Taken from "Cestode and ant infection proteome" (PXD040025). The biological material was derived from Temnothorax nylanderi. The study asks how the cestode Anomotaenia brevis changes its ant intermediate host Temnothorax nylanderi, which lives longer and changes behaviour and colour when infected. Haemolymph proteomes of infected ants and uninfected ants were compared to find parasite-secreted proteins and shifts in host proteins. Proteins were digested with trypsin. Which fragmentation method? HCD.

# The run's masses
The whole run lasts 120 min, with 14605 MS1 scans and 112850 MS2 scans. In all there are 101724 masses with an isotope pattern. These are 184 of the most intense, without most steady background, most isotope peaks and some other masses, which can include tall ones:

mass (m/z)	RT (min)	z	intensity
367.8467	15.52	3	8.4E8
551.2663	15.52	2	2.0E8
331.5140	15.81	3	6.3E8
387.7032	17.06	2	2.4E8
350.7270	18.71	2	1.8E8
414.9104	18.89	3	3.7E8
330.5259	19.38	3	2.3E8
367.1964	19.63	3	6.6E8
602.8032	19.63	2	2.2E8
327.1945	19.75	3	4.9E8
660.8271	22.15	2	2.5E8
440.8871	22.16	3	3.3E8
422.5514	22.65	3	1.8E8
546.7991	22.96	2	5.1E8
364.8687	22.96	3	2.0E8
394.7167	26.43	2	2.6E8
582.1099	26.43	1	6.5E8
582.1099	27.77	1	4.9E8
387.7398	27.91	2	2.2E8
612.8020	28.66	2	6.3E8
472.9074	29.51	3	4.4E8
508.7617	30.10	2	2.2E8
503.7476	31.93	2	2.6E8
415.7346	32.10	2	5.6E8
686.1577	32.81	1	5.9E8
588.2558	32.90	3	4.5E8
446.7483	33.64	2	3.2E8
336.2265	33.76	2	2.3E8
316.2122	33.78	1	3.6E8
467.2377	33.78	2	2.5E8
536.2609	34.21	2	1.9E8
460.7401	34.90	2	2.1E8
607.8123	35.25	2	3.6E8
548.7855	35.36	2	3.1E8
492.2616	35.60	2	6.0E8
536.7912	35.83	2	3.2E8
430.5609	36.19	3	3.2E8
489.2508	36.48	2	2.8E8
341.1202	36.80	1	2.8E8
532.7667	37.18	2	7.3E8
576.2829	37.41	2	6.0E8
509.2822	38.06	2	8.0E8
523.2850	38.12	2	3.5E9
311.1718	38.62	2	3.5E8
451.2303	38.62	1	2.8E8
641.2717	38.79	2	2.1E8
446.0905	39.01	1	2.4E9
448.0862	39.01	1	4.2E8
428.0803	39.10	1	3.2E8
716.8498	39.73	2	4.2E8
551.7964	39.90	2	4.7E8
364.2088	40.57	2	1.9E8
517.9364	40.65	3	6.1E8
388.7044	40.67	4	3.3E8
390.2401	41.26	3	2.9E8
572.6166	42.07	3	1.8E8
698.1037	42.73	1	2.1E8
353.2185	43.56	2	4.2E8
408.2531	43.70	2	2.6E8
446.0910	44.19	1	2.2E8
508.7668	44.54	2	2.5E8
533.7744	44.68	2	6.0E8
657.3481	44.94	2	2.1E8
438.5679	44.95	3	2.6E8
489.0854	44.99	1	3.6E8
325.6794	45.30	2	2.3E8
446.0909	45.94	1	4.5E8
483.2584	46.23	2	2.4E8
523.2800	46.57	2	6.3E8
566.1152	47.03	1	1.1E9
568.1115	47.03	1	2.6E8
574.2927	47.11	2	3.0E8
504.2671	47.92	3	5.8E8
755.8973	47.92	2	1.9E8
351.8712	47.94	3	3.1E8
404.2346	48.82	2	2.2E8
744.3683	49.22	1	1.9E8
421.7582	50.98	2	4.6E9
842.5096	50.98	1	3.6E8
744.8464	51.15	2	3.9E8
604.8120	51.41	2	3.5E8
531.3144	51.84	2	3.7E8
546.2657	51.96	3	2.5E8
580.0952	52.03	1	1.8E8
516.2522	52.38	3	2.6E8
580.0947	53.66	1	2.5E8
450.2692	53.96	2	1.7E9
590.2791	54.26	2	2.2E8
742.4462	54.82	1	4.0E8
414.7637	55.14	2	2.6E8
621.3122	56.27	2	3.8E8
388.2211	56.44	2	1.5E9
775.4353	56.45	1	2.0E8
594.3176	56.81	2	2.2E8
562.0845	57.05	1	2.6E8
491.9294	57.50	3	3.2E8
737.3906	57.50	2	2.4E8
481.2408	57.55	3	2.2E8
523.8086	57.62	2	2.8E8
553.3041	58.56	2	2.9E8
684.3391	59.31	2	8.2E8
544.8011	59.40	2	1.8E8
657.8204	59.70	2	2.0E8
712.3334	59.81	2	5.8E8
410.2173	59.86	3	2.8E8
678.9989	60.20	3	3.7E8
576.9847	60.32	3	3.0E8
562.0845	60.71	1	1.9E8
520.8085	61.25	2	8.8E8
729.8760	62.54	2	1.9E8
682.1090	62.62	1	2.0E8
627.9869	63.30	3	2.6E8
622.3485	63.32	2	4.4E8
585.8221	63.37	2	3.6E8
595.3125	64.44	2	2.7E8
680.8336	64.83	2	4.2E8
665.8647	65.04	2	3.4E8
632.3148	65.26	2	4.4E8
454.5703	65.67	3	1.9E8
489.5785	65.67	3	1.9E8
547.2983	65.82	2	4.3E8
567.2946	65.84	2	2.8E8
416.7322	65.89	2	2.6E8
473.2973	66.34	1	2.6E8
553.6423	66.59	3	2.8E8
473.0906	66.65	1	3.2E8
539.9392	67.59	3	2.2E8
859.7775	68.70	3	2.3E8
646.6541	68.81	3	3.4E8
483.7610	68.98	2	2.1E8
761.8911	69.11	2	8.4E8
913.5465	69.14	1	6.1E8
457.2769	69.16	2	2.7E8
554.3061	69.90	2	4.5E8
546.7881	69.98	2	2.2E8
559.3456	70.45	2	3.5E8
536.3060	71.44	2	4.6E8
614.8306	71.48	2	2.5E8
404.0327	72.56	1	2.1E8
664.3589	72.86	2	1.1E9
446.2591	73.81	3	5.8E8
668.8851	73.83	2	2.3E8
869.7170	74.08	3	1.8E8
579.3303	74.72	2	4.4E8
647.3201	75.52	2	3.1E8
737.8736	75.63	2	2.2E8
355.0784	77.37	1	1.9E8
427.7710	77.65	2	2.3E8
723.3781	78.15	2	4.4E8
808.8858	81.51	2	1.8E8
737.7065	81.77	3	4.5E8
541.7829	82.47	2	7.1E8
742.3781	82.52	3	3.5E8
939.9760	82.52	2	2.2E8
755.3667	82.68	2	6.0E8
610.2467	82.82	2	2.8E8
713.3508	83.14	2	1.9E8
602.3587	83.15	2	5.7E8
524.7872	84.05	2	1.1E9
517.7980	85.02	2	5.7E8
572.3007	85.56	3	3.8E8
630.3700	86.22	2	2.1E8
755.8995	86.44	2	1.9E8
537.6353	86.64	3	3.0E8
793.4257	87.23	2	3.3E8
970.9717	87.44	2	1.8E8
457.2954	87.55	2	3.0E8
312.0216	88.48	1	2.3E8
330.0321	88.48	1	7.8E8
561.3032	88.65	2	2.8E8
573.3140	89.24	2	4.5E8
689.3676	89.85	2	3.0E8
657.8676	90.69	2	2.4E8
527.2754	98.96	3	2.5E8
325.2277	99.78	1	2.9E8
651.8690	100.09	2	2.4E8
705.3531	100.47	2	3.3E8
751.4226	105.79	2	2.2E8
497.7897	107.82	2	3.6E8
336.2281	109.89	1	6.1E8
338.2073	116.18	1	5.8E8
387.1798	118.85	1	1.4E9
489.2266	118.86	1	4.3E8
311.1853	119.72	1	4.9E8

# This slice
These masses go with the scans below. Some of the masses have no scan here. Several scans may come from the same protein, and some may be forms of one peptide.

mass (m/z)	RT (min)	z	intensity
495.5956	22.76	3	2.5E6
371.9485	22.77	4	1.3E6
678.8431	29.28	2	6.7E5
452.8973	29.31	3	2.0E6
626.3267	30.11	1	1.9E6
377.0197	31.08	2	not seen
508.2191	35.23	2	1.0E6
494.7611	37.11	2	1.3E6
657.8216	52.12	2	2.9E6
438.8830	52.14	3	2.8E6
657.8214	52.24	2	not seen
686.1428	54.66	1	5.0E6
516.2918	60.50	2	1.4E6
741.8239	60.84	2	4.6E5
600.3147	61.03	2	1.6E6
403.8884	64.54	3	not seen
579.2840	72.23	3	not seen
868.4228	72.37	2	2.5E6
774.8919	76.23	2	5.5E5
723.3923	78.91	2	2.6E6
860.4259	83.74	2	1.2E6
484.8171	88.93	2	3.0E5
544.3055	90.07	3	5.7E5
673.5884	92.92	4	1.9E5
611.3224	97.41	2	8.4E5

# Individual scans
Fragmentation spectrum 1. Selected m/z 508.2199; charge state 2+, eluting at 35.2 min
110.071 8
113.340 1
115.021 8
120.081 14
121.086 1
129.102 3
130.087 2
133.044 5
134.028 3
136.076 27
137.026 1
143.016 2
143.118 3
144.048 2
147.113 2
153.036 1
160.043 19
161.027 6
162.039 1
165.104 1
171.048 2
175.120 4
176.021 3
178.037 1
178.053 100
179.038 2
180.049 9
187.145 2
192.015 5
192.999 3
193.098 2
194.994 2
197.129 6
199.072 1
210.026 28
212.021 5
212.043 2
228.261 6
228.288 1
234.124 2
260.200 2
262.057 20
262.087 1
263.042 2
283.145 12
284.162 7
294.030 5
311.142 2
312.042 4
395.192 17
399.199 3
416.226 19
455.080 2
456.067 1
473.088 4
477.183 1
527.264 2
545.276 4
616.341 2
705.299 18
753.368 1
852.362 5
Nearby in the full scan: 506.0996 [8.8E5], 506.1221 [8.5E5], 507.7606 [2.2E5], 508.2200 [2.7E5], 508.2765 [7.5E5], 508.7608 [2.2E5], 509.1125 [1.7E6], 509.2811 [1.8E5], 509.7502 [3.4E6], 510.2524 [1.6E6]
Peak assignments: 175.120 is y1+, 416.226 is y4+, 545.276 is y5+, 705.299 is y6+, 852.362 is y7+, 311.142 is b2+, 399.199 is y4-NH3+, 527.264 is y5-H2O+, 283.145 is a2+, 120.081 is imm(F), 133.044 is imm(C(cam)), 136.076 is imm(Y), 121.086 is imm(F) iso1
Putative peptide: YFC[Carbamidomethyl]EPGSR - confident, 99%

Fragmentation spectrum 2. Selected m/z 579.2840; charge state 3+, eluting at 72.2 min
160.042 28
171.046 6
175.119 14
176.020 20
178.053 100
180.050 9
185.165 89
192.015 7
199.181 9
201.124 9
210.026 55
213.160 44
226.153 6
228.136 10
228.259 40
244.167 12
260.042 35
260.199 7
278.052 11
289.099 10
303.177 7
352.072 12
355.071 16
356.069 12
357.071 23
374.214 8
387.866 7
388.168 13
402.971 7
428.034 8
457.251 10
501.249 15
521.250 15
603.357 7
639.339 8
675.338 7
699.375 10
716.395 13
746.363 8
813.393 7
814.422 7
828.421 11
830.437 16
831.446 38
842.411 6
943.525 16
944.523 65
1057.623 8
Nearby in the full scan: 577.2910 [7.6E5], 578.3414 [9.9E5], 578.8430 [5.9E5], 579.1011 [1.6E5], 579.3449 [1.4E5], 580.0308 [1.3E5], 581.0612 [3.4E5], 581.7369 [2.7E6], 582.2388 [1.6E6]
Peak assignments: 175.119 is y1+, 303.177 is y2+, 374.214 is y3+, 521.250 is y4+, 289.099 is b2+, 388.168 is b3+, 501.249 is b4+, 457.251 is y4-CH4SO+, 699.375 is y6-CH4SO+, 828.421 is y7-CH4SO+
Putative peptide: C[Carbamidomethyl]QVIITEEELM[Oxidation]AQR - probable, 90%

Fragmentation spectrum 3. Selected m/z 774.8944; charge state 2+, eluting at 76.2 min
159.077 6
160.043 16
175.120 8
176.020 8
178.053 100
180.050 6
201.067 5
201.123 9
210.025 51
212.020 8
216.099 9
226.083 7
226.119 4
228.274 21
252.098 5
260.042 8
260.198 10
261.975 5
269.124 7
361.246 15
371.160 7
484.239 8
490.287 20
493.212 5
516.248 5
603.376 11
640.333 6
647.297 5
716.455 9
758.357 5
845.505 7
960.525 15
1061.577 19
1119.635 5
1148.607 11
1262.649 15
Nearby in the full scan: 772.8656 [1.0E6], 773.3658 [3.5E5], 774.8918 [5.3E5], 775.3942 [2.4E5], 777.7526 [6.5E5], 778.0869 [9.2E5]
Peak assignments: 260.198 is y2+, 361.246 is y3+, 490.287 is y4+, 603.376 is y5+, 716.455 is y6+, 845.505 is y7+, 960.525 is y8+, 1061.577 is y9+, 1148.607 is y10+, 1262.649 is y11+, 159.077 is b2+, 269.124 is b3-H2O+
Putative peptide: ASQNSTDELIETLK - confident, 99%

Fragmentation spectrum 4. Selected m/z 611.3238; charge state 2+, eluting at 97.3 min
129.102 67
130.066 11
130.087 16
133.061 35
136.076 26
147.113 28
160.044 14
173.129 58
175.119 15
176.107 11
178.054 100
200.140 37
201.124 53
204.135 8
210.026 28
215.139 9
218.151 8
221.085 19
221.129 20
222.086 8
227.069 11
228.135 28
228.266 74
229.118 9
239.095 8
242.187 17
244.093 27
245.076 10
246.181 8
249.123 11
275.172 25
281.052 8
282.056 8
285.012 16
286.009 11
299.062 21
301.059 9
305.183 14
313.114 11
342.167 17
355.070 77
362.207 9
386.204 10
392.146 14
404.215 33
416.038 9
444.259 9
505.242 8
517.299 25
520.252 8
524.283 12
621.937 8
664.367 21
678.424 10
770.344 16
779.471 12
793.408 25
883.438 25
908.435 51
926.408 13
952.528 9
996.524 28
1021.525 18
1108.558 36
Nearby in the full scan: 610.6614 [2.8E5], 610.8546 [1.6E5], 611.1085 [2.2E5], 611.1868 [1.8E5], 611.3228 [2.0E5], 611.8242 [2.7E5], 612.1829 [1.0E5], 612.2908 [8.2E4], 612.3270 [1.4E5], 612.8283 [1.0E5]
Peak assignments: 147.113 is y1+, 218.151 is y2+, 275.172 is y3+, 404.215 is y4+, 517.299 is y5+, 664.367 is y6+, 793.408 is y7+, 908.435 is y8+, 1021.525 is y9+, 1108.558 is y10+, 201.124 is b2+, 129.102 is y1-H2O+, 130.087 is y1-NH3+, 200.140 is y2-H2O+, 386.204 is y4-H2O+, 173.129 is a2+, 392.146 is int. DEF
Putative peptide: LSLDEFIEGAK - confident, 99%

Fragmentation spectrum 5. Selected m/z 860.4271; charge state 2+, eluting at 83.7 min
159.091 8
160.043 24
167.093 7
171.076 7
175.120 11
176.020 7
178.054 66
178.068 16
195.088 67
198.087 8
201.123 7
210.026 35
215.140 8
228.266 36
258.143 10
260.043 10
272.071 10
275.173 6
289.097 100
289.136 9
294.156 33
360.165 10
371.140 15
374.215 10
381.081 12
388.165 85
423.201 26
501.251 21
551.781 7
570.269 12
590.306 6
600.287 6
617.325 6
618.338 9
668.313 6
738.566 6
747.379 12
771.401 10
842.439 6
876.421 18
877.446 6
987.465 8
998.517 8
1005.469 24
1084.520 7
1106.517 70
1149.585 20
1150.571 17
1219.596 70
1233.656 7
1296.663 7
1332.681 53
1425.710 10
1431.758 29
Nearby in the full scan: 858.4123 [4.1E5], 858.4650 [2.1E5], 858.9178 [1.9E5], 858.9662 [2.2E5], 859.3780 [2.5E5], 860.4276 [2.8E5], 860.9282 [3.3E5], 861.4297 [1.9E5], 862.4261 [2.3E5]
Compared with scan 2, the neutral mass is about 15.99 Da lighter. Shared peaks include that scan's b2+, b3+, b4+, y1+ and y3+.
Peak assignments: 175.120 is y1+, 374.215 is y3+, 618.338 is y5+, 747.379 is y6+, 876.421 is y7+, 1005.469 is y8+, 1106.517 is y9+, 1219.596 is y10+, 1332.681 is y11+, 1431.758 is y12+, 289.097 is b2+, 388.165 is b3+, 501.251 is b4+, 987.465 is y8-H2O+, 771.401 is y13-H2O++, 272.071 is b2-NH3+, 371.140 is b3-NH3+, 360.165 is a3+, 215.140 is int. IT
Putative peptide: C[Carbamidomethyl]QVIITEEELMAQR - confident, 99%

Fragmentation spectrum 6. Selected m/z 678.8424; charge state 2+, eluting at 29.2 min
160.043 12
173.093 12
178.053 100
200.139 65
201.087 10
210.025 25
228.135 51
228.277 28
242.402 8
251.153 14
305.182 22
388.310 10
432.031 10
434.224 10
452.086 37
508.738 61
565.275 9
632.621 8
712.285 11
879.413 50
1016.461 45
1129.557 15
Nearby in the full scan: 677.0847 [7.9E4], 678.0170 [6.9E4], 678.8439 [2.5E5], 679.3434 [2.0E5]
Peak assignments: 305.182 is y3+, 434.224 is y4+, 879.413 is y9+, 1016.461 is y10+, 508.738 is y10++, 1129.557 is y11+, 565.275 is y11++, 228.135 is b2+, 200.139 is a2+, 251.153 is int. IH
Putative peptide: NIIHGSDSVESAK - probable, 90%

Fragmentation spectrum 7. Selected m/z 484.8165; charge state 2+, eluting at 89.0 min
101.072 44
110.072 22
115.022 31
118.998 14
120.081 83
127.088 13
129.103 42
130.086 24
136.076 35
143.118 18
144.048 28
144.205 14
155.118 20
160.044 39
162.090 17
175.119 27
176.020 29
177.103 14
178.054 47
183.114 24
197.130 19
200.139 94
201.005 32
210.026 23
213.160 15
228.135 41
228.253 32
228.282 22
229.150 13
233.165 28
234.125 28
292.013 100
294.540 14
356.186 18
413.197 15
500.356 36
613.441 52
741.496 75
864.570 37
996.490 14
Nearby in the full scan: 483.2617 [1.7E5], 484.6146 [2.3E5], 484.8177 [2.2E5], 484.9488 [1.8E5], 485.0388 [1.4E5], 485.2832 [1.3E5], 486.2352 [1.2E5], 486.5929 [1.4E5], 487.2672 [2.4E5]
Peak assignments: 175.119 is y1+, 500.356 is y4+, 613.441 is y5+, 741.496 is y6+, 228.135 is b2+, 200.139 is a2+, 101.072 is imm(Q)
Putative peptide: NLQILVLR - probable, 95%

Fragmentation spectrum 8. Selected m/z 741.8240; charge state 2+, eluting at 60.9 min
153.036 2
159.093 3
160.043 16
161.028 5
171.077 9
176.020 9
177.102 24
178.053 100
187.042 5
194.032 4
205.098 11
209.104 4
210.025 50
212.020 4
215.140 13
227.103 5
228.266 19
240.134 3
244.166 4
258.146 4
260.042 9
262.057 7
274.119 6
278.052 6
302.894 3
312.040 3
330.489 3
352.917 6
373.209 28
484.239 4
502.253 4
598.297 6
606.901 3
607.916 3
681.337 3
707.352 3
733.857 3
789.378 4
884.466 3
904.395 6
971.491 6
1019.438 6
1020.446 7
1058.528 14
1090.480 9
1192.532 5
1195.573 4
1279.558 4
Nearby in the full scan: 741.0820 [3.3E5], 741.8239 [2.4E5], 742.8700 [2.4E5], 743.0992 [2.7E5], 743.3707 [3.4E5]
Peak assignments: 373.209 is y3+, 502.253 is y4+, 789.378 is y6+, 1019.438 is y8+, 1090.480 is y9+, 205.098 is b2+, 258.146 is y2-H2O+, 484.239 is y4-H2O+, 274.119 is b3-H2O+, 177.102 is a2+, 159.093 is imm(W), 1020.446 is y8+ iso1
Putative peptide: GFSTADDTWEPEK - confident, 99%

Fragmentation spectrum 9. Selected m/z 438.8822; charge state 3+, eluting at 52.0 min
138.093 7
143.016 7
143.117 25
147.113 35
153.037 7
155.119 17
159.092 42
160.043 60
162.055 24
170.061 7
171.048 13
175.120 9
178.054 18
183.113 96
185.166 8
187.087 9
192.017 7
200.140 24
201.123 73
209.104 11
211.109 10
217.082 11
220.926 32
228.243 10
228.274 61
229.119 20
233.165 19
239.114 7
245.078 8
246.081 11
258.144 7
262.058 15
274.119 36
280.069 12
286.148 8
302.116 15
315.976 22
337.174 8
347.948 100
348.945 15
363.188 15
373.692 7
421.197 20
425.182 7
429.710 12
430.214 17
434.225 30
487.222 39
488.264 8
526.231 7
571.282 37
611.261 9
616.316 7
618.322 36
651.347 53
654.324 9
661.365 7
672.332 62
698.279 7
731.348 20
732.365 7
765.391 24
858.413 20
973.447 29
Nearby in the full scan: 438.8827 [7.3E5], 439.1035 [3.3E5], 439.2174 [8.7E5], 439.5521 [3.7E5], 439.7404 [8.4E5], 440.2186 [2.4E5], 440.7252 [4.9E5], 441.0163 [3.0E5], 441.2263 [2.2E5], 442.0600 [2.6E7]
Peak assignments: 147.113 is y1+, 363.188 is y3+, 434.225 is y4+, 571.282 is y5+, 286.148 is y5++, 672.332 is y6+, 858.413 is y7+, 429.710 is y7++, 973.447 is y8+, 487.222 is y8++, 229.119 is b2+, 258.144 is y2-H2O+, 209.104 is y4-NH3++, 654.324 is y6-H2O+, 421.197 is y7-NH3++, 211.109 is b2-H2O+, 201.123 is a2+, 425.182 is int. HASE, 159.092 is imm(W)
Putative peptide: EVIDWTHASEK - confident, 99%

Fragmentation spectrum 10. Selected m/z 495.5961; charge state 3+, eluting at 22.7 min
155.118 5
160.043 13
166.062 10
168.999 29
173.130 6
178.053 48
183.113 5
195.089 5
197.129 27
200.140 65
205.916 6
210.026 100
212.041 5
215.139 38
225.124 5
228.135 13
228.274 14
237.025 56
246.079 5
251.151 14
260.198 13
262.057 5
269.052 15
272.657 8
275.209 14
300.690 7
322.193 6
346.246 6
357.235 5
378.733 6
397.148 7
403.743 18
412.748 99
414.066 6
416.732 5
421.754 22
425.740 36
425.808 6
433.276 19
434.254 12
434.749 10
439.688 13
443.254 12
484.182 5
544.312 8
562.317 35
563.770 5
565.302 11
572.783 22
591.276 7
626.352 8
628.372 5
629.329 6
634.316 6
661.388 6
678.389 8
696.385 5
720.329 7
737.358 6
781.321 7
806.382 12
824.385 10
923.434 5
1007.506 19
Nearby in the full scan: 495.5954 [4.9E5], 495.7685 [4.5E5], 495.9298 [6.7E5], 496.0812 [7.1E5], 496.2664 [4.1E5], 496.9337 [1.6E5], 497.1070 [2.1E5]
Compared with scan 6, the neutral mass is about 128.10 Da heavier. Recurring here: scan 6's b2+. Moved by the same mass, divided by the ion's charge: that scan's y3+ to 433.276 (y4+ here), y4+ to 562.317 (y5+ here), y9+ to 1007.506 (y10+ here), y10++ to 572.783 (y11++ here), y11++ to 629.329 (y12++ here).
Peak assignments: 275.209 is y2+, 346.246 is y3+, 433.276 is y4+, 562.317 is y5+, 661.388 is y6+, 1007.506 is y10+, 572.783 is y11++, 629.329 is y12++, 228.135 is b2+, 737.358 is b7+, 824.385 is b8+, 544.312 is y5-H2O+, 272.657 is y5-H2O++, 322.193 is y6-H2O++, 563.770 is y11-H2O++, 720.329 is b7-NH3+, 806.382 is b8-H2O+, 200.140 is a2+, 397.148 is int. HGSD
Putative peptide: NIIHGSDSVESAKK - confident, 99%

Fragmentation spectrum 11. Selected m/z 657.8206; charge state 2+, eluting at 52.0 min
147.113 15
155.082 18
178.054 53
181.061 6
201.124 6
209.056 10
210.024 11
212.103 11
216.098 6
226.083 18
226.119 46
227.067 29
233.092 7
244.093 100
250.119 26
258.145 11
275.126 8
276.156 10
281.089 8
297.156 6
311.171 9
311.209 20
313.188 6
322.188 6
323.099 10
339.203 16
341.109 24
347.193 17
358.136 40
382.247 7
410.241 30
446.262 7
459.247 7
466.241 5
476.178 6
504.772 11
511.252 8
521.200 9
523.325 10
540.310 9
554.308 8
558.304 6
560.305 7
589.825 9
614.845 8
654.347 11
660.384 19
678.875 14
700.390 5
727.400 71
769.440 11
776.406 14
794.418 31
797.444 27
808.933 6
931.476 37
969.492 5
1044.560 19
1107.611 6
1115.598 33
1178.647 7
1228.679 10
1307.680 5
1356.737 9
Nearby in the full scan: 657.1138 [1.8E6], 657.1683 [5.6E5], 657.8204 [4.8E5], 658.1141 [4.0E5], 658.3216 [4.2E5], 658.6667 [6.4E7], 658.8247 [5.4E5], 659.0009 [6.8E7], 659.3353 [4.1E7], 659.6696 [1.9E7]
Peak assignments: 147.113 is y1+, 276.156 is y2+, 258.145 is y2-H2O+, 201.124 is a2+
Putative peptide: EVIDWTHASEK - possible, 50% / NEPRPLSDEEK via the M+1 peak - unlikely, 5%
The evidence is split between these peptides.
Further peaks fit a co-eluting peptide: DQNYPGAIAIHHPNVAEK [z=3] - 244.093 is b2+, 347.193 is y3+, 358.136 is b3+, 446.262 is y4+, 521.200 is b4+, 560.305 is y5+, 794.418 is y7+, 931.476 is y8+, 1044.560 is y9+, 1115.598 is y10+, 1228.679 is y11+, 1356.737 is y13+

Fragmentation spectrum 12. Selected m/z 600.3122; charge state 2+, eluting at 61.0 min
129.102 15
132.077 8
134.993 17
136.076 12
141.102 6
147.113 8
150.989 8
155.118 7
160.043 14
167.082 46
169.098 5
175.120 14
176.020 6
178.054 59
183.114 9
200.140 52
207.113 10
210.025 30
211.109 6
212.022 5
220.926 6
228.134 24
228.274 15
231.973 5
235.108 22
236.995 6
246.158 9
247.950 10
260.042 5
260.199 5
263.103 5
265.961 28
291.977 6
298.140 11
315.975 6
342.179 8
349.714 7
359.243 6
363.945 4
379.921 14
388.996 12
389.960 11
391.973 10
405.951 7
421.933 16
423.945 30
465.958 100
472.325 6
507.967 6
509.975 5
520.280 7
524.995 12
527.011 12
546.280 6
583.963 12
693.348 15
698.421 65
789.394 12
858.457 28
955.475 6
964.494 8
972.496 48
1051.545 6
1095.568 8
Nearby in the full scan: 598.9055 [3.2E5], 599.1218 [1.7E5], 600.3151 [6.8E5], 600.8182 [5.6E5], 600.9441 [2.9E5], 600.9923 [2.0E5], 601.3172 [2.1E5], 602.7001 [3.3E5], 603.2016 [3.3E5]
Peak assignments: 175.120 is y1+, 246.158 is y2+, 359.243 is y3+, 472.325 is y4+, 698.421 is y6+, 349.714 is y6++, 858.457 is y7+, 972.496 is y8+, 228.134 is b2+, 342.179 is b3+, 955.475 is y8-NH3+, 211.109 is b2-NH3+, 200.140 is a2+
Putative peptide: NLNC[Carbamidomethyl]PELIAR - confident, 99%

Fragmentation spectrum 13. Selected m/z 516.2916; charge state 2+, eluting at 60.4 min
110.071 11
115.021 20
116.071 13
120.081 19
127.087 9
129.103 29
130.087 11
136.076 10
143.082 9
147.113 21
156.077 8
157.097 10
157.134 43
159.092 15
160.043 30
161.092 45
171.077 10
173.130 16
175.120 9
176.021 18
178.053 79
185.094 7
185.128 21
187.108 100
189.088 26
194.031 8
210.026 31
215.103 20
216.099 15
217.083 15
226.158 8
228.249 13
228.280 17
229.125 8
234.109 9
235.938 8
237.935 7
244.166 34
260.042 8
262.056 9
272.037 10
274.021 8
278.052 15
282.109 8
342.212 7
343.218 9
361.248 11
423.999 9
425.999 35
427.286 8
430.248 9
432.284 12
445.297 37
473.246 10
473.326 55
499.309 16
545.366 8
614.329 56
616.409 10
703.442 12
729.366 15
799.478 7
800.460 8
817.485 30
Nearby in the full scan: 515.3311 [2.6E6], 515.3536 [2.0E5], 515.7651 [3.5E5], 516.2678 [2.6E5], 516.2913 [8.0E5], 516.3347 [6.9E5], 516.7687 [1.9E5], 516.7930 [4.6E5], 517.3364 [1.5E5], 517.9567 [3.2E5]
Peak assignments: 147.113 is y1+, 361.248 is y3+, 432.284 is y4+, 545.366 is y5+, 703.442 is y7+, 817.485 is y8+, 215.103 is b2+, 129.103 is y1-H2O+, 130.087 is y1-NH3+, 343.218 is y7-H2O++, 799.478 is y8-H2O+, 800.460 is y8-NH3+, 187.108 is a2+
Putative peptide: DVNASIATIK - confident, 98%

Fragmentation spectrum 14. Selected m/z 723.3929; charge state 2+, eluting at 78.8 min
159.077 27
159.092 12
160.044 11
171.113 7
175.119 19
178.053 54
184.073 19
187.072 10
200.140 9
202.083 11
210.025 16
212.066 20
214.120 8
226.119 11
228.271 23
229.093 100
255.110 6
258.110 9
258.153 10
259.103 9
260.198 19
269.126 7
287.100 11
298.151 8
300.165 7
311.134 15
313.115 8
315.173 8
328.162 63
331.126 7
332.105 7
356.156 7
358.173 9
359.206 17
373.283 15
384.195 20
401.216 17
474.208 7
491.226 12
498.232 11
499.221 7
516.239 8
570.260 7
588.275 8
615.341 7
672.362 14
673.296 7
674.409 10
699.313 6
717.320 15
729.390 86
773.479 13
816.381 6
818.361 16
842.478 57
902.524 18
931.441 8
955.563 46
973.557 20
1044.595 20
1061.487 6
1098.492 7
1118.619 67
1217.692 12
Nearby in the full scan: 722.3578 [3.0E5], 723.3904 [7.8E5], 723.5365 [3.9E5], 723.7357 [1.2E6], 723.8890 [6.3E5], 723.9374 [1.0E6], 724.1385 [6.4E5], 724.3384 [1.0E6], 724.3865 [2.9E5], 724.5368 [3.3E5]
Peak assignments: 175.119 is y1+, 401.216 is y3+, 729.390 is y6+, 842.478 is y7+, 955.563 is y8+, 491.226 is b4+, 359.206 is b6++, 384.195 is y3-NH3+, 226.119 is b2-NH3+, 474.208 is b4-NH3+
Putative peptide: NKM[Oxidation]TLLSQIEPR - possible, 60%
Further peaks fit a co-eluting peptide: AGSGEAAEVSVDLLK [z=2] - 260.198 is y2+, 373.283 is y3+, 674.409 is y6+, 773.479 is y7+, 902.524 is y8+, 973.557 is y9+, 1044.595 is y10+

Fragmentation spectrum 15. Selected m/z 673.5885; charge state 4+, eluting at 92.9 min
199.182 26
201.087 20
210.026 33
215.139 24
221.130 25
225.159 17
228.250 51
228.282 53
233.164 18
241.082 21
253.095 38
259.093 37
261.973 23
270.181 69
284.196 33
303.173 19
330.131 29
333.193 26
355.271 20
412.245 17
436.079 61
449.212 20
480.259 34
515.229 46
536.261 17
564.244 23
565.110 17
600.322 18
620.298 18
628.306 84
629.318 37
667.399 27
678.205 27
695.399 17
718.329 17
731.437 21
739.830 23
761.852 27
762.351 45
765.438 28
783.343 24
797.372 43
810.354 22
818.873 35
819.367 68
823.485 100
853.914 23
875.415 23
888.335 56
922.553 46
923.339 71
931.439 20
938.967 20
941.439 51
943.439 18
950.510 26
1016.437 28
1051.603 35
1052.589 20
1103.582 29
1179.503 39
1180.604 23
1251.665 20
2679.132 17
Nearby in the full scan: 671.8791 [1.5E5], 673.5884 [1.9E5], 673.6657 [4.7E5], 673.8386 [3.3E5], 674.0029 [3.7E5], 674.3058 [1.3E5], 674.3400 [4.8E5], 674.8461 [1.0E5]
Peak assignments: 667.399 is y5+, 823.485 is y7+, 412.245 is y7++, 922.553 is y8+, 1051.603 is y9+, 1251.665 is y11+, 515.229 is b4+, 628.306 is b5+, 941.439 is b8+, 221.130 is a2+, 600.322 is a5+, 330.131 is int. AEE
Putative peptide: TFEHIPSEIGAEEAEEVGVEHLLR - probable, 90%

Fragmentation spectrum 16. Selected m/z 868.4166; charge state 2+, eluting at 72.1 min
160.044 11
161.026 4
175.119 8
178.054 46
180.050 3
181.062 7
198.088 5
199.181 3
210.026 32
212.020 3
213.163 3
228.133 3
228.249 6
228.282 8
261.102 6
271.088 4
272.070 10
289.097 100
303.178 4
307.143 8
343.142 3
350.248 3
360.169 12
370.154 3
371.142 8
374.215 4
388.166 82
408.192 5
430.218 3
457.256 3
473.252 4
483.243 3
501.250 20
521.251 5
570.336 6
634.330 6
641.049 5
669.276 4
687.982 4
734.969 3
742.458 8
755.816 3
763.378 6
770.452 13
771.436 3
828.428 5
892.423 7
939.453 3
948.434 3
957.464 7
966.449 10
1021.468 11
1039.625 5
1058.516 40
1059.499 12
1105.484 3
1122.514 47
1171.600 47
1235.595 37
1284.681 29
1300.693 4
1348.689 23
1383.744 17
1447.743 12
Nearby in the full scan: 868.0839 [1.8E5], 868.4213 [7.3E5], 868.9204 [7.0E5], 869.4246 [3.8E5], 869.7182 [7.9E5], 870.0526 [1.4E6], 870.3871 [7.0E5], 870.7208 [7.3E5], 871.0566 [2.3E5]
The same neutral mass as scan 2, in a different charge state and at about the same time. Shared peaks include that scan's b2+, b3+, b4+, y1+, y2+, y3+ and y4+.
Peak assignments: 175.119 is y1+, 303.178 is y2+, 374.215 is y3+, 521.251 is y4+, 634.330 is y5+, 763.378 is y6+, 892.423 is y7+, 1021.468 is y8+, 1122.514 is y9+, 1235.595 is y10+, 1348.689 is y11+, 1447.743 is y12+, 289.097 is b2+, 388.166 is b3+, 501.250 is b4+, 457.256 is y4-CH4SO+, 570.336 is y5-CH4SO+, 828.428 is y7-CH4SO+, 957.464 is y8-CH4SO+, 1058.516 is y9-CH4SO+, 1105.484 is y9-NH3+, 1171.600 is y10-CH4SO+, 1284.681 is y11-CH4SO+, 1383.744 is y12-CH4SO+, 271.088 is b2-H2O+, 272.070 is b2-NH3+, 370.154 is b3-H2O+, 371.142 is b3-NH3+, 483.243 is b4-H2O+, 261.102 is a2+, 360.169 is a3+, 473.252 is a4+, 228.133 is int. QV
Putative peptide: C[Carbamidomethyl]QVIITEEELM[Oxidation]AQR - probable, 90%

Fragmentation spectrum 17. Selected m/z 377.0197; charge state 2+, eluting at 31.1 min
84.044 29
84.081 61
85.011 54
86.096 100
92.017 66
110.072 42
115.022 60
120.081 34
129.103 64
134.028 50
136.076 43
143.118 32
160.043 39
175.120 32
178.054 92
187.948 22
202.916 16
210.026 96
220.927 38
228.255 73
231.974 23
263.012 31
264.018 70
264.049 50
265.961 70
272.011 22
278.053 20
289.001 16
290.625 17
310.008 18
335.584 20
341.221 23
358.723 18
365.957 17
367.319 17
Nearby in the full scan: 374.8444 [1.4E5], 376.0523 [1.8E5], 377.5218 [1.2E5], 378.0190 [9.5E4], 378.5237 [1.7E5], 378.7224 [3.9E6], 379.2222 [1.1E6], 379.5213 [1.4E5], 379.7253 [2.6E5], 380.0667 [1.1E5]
Peak assignments: no ion series assigned
Putative peptide: no reliable match

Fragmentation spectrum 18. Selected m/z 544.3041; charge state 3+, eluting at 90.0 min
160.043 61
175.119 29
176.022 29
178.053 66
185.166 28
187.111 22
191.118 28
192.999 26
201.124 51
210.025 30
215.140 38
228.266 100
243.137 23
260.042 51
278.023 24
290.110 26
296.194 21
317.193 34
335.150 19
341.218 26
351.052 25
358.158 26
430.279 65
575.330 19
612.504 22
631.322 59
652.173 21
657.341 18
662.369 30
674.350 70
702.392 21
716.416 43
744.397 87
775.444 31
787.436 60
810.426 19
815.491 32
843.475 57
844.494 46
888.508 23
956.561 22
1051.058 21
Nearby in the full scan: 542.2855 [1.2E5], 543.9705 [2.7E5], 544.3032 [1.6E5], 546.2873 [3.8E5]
Peak assignments: 175.119 is y1+, 317.193 is y3+, 430.279 is y4+, 674.350 is y6+, 787.436 is y7+, 631.322 is b5+, 843.475 is b7+, 956.561 is b8+
Putative peptide: YDRPVIVLEDLAAR via the M+1 peak - confident, 99%

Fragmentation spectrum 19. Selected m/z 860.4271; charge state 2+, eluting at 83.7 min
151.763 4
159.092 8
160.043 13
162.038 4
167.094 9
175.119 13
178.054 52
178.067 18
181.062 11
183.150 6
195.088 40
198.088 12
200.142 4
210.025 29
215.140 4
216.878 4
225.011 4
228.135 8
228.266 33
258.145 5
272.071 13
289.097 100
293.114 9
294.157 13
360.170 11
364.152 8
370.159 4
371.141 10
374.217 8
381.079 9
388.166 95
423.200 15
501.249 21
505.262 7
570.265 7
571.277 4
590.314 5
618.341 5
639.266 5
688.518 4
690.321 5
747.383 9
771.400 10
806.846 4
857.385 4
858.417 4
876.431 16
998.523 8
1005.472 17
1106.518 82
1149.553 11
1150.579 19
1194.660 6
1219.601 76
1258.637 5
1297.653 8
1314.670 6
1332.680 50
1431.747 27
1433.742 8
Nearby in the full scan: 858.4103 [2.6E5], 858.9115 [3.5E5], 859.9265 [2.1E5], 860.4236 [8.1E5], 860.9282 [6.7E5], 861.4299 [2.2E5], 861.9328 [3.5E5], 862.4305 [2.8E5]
The same precursor as scan 5 and at about the same time. Recurring here: scan 5's y5+, y6+, y7+, y8+, y9+, y10+, y11+ and y12+.
Peak assignments: 175.119 is y1+, 374.217 is y3+, 505.262 is y4+, 618.341 is y5+, 747.383 is y6+, 876.431 is y7+, 1005.472 is y8+, 1106.518 is y9+, 1219.601 is y10+, 1332.680 is y11+, 1431.747 is y12+, 289.097 is b2+, 388.166 is b3+, 501.249 is b4+, 858.417 is y7-H2O+, 1314.670 is y11-H2O+, 771.400 is y13-H2O++, 272.071 is b2-NH3+, 370.159 is b3-H2O+, 371.141 is b3-NH3+, 360.170 is a3+, 200.142 is int. QV-CO, 215.140 is int. IT, 228.135 is int. QV
Putative peptide: C[Carbamidomethyl]QVIITEEELMAQR - confident, 99%

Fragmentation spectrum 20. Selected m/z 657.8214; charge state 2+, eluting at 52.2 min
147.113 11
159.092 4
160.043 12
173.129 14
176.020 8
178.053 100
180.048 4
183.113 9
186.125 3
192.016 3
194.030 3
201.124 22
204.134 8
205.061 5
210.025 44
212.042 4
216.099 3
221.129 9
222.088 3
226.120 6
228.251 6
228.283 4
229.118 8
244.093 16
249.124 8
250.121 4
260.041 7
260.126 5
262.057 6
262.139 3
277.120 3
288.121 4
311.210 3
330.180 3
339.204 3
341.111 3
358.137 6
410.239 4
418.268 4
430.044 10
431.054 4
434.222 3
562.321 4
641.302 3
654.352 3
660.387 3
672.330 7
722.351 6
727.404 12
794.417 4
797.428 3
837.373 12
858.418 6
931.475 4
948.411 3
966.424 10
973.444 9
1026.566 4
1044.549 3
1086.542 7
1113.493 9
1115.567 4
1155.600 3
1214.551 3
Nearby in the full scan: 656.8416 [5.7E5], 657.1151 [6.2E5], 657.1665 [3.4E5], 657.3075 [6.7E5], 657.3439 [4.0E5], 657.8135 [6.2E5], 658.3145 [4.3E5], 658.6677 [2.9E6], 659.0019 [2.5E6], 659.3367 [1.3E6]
Same neutral mass as scan 9, at another charge and at about the same time. Recurring here: that scan's b2+, y1+, y4+, y6+, y7+ and y8+.
Peak assignments: 147.113 is y1+, 434.222 is y4+, 672.330 is y6+, 858.418 is y7+, 973.444 is y8+, 1086.542 is y9+, 229.118 is b2+, 201.124 is a2+, 159.092 is imm(W)
Putative peptide: EVIDWTHASEK - probable, 90%

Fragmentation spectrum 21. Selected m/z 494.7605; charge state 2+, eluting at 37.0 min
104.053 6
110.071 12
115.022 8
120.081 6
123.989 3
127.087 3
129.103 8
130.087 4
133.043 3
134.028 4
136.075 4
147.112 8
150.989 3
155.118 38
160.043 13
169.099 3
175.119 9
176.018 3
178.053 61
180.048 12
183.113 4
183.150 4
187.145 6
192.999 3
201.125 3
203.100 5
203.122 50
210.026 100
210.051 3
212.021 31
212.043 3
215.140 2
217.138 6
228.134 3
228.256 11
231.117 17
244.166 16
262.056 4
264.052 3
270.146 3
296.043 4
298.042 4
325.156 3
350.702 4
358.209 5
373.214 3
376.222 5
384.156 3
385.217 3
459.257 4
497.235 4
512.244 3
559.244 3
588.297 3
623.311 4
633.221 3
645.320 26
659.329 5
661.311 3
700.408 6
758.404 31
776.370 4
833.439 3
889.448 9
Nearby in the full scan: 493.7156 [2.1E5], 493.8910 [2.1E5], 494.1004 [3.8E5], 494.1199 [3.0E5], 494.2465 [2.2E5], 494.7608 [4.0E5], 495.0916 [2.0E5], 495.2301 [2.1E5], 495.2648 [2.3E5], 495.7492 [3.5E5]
Peak assignments: 147.112 is y1+, 244.166 is y2+, 358.209 is y3+, 459.257 is y4+, 588.297 is y5+, 645.320 is y6+, 758.404 is y7+, 889.448 is y8+, 231.117 is b2+, 129.103 is y1-H2O+, 130.087 is y1-NH3+, 203.122 is a2+, 104.053 is imm(M)
Putative peptide: VMLGETNPK - confident, 99%

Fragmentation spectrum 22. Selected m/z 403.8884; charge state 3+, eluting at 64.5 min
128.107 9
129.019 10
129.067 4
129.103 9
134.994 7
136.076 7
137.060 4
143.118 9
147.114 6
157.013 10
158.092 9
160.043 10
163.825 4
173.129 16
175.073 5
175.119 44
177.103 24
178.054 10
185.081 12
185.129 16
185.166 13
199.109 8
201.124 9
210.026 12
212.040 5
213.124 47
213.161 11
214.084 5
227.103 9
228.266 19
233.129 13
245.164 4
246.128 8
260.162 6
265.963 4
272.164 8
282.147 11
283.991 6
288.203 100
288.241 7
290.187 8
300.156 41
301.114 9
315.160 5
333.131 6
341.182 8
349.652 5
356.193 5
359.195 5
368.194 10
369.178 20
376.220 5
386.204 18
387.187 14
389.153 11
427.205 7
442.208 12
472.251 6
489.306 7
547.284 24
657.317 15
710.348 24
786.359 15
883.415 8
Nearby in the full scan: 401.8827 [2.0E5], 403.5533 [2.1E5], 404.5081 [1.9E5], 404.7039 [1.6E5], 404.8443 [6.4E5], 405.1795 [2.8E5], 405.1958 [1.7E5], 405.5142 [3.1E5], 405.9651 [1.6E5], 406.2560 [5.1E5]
Peak assignments: 175.119 is y1+, 427.205 is y3+, 657.317 is y5+, 786.359 is y6+, 883.415 is y7+, 442.208 is y7++, 213.161 is b2+, 158.092 is y1-NH3+, 185.166 is a2+
Putative peptide: VLIPEMVHDR via the M+1 peak - confident, 99%

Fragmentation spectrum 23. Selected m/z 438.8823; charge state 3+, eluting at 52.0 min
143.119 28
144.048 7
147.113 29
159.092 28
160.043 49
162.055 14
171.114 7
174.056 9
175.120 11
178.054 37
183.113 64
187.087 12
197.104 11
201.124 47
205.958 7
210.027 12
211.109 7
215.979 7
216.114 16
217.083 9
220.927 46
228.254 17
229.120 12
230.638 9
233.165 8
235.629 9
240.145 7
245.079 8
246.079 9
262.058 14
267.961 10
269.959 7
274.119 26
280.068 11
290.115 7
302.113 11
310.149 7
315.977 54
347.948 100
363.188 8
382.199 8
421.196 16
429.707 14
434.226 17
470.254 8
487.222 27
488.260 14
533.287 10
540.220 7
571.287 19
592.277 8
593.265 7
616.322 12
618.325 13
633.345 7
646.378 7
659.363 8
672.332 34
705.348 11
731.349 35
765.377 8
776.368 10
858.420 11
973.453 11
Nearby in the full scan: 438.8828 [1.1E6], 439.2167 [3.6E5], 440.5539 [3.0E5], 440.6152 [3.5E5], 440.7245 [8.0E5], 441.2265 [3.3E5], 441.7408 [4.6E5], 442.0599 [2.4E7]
The same precursor as scan 9 and at about the same time. Shared peaks include scan 9's y3+, y4+, y5+, y6+, y7+, y7++, y8+ and y8++.
Peak assignments: 147.113 is y1+, 363.188 is y3+, 434.226 is y4+, 571.287 is y5+, 672.332 is y6+, 858.420 is y7+, 429.707 is y7++, 973.453 is y8+, 487.222 is y8++, 229.120 is b2+, 421.196 is y7-NH3++, 211.109 is b2-H2O+, 201.124 is a2+, 310.149 is int. THA, 540.220 is int. DWTH, 159.092 is imm(W)
Putative peptide: EVIDWTHASEK - confident, 99%

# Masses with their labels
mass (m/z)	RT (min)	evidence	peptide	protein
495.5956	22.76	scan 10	NIIHGSDSVESAKK	Nucleoside diphosphate kinase (A0A6J1PZQ8)
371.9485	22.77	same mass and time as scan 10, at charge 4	NIIHGSDSVESAKK	Nucleoside diphosphate kinase (A0A6J1PZQ8)
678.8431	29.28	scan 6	NIIHGSDSVESAK	Nucleoside diphosphate kinase (A0A6J1PZQ8)
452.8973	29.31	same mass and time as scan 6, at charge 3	NIIHGSDSVESAK	Nucleoside diphosphate kinase (A0A6J1PZQ8)
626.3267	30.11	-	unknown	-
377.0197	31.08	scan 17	unknown	-
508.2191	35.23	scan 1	YFC[Carbamidomethyl]EPGSR	Uncharacterized protein LOC112453819 (A0A6J1PLL3)
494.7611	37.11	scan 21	VMLGETNPK	Nucleoside diphosphate kinase (A0A6J1PZQ8)
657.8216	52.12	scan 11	EVIDWTHASEK (uncertain)	Nucleoside diphosphate kinase (A0A6J1PZQ8), if the peptide is right
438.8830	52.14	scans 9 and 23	EVIDWTHASEK	Nucleoside diphosphate kinase (A0A6J1PZQ8)
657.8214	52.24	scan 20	EVIDWTHASEK	Nucleoside diphosphate kinase (A0A6J1PZQ8)
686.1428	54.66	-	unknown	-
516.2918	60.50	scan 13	DVNASIATIK	Tubulin alpha chain (A0A4S2K8S5)
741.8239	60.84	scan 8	GFSTADDTWEPEK	Chromobox protein homolog 3-like (A0A6J1PL35)
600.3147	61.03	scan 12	NLNC[Carbamidomethyl]PELIAR	Chromobox protein homolog 3-like (A0A6J1PL35)
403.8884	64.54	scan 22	VLIPEMVHDR via the M+1 peak	Uncharacterized protein LOC112453819 (A0A6J1PLL3)
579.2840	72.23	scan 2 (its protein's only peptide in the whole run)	C[Carbamidomethyl]QVIITEEELM[Oxidation]AQR	Omega-conotoxin-like protein 1 (A0A6J1RI92) (rests on one peptide)
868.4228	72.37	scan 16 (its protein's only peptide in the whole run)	C[Carbamidomethyl]QVIITEEELM[Oxidation]AQR	Omega-conotoxin-like protein 1 (A0A6J1RI92) (rests on one peptide)
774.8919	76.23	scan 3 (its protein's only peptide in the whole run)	ASQNSTDELIETLK	GCS light chain (A0A6J1PT10) (rests on one peptide)
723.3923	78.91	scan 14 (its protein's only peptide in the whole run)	NKM[Oxidation]TLLSQIEPR (uncertain)	Uncharacterized protein LOC112463669 (A0A6J1QU04), if the peptide is right (rests on one peptide)
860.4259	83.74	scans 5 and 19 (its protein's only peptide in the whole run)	C[Carbamidomethyl]QVIITEEELMAQR	Omega-conotoxin-like protein 1 (A0A6J1RI92) (rests on one peptide)
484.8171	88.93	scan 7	NLQILVLR	Tubulin alpha chain (A0A4S2K8S5)
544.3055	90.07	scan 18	YDRPVIVLEDLAAR via the M+1 peak	Uncharacterized protein LOC112453819 (A0A6J1PLL3)
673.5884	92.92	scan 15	TFEHIPSEIGAEEAEEVGVEHLLR	26S proteasome non-ATPase regulatory subunit 7 (A0A6J1PU42)
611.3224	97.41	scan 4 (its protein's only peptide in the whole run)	LSLDEFIEGAK	Neurocalcin homolog (A0A6J1R562) (rests on one peptide)

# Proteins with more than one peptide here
- Scans 1, 18 and 22: 3 peptides of Uncharacterized protein LOC112453819 (LOC112453819, A0A6J1PLL3, Temnothorax curvispinosus). These scans cover residues 38-55 and 143-156 of its 390 residues.
- Scans 6, 9, 10, 20, 21 and 23: 4 peptides of Nucleoside diphosphate kinase (LOC112456430, A0A6J1PZQ8, Temnothorax curvispinosus). These scans cover residues 107-115, 133-146 and 156-166 of its 170 residues. Scan 11 may belong here too.
- Scans 7 and 13: 2 peptides of Tubulin alpha chain (DBV15_09442, A0A4S2K8S5, Temnothorax longispinosus). These scans cover residues 154-161 and 513-522 of its 635 residues.
- Scans 8 and 12: 2 peptides of Chromobox protein homolog 3-like (LOC112453372, A0A6J1PL35, Temnothorax curvispinosus). These scans cover residues 243-265 of its 319 residues.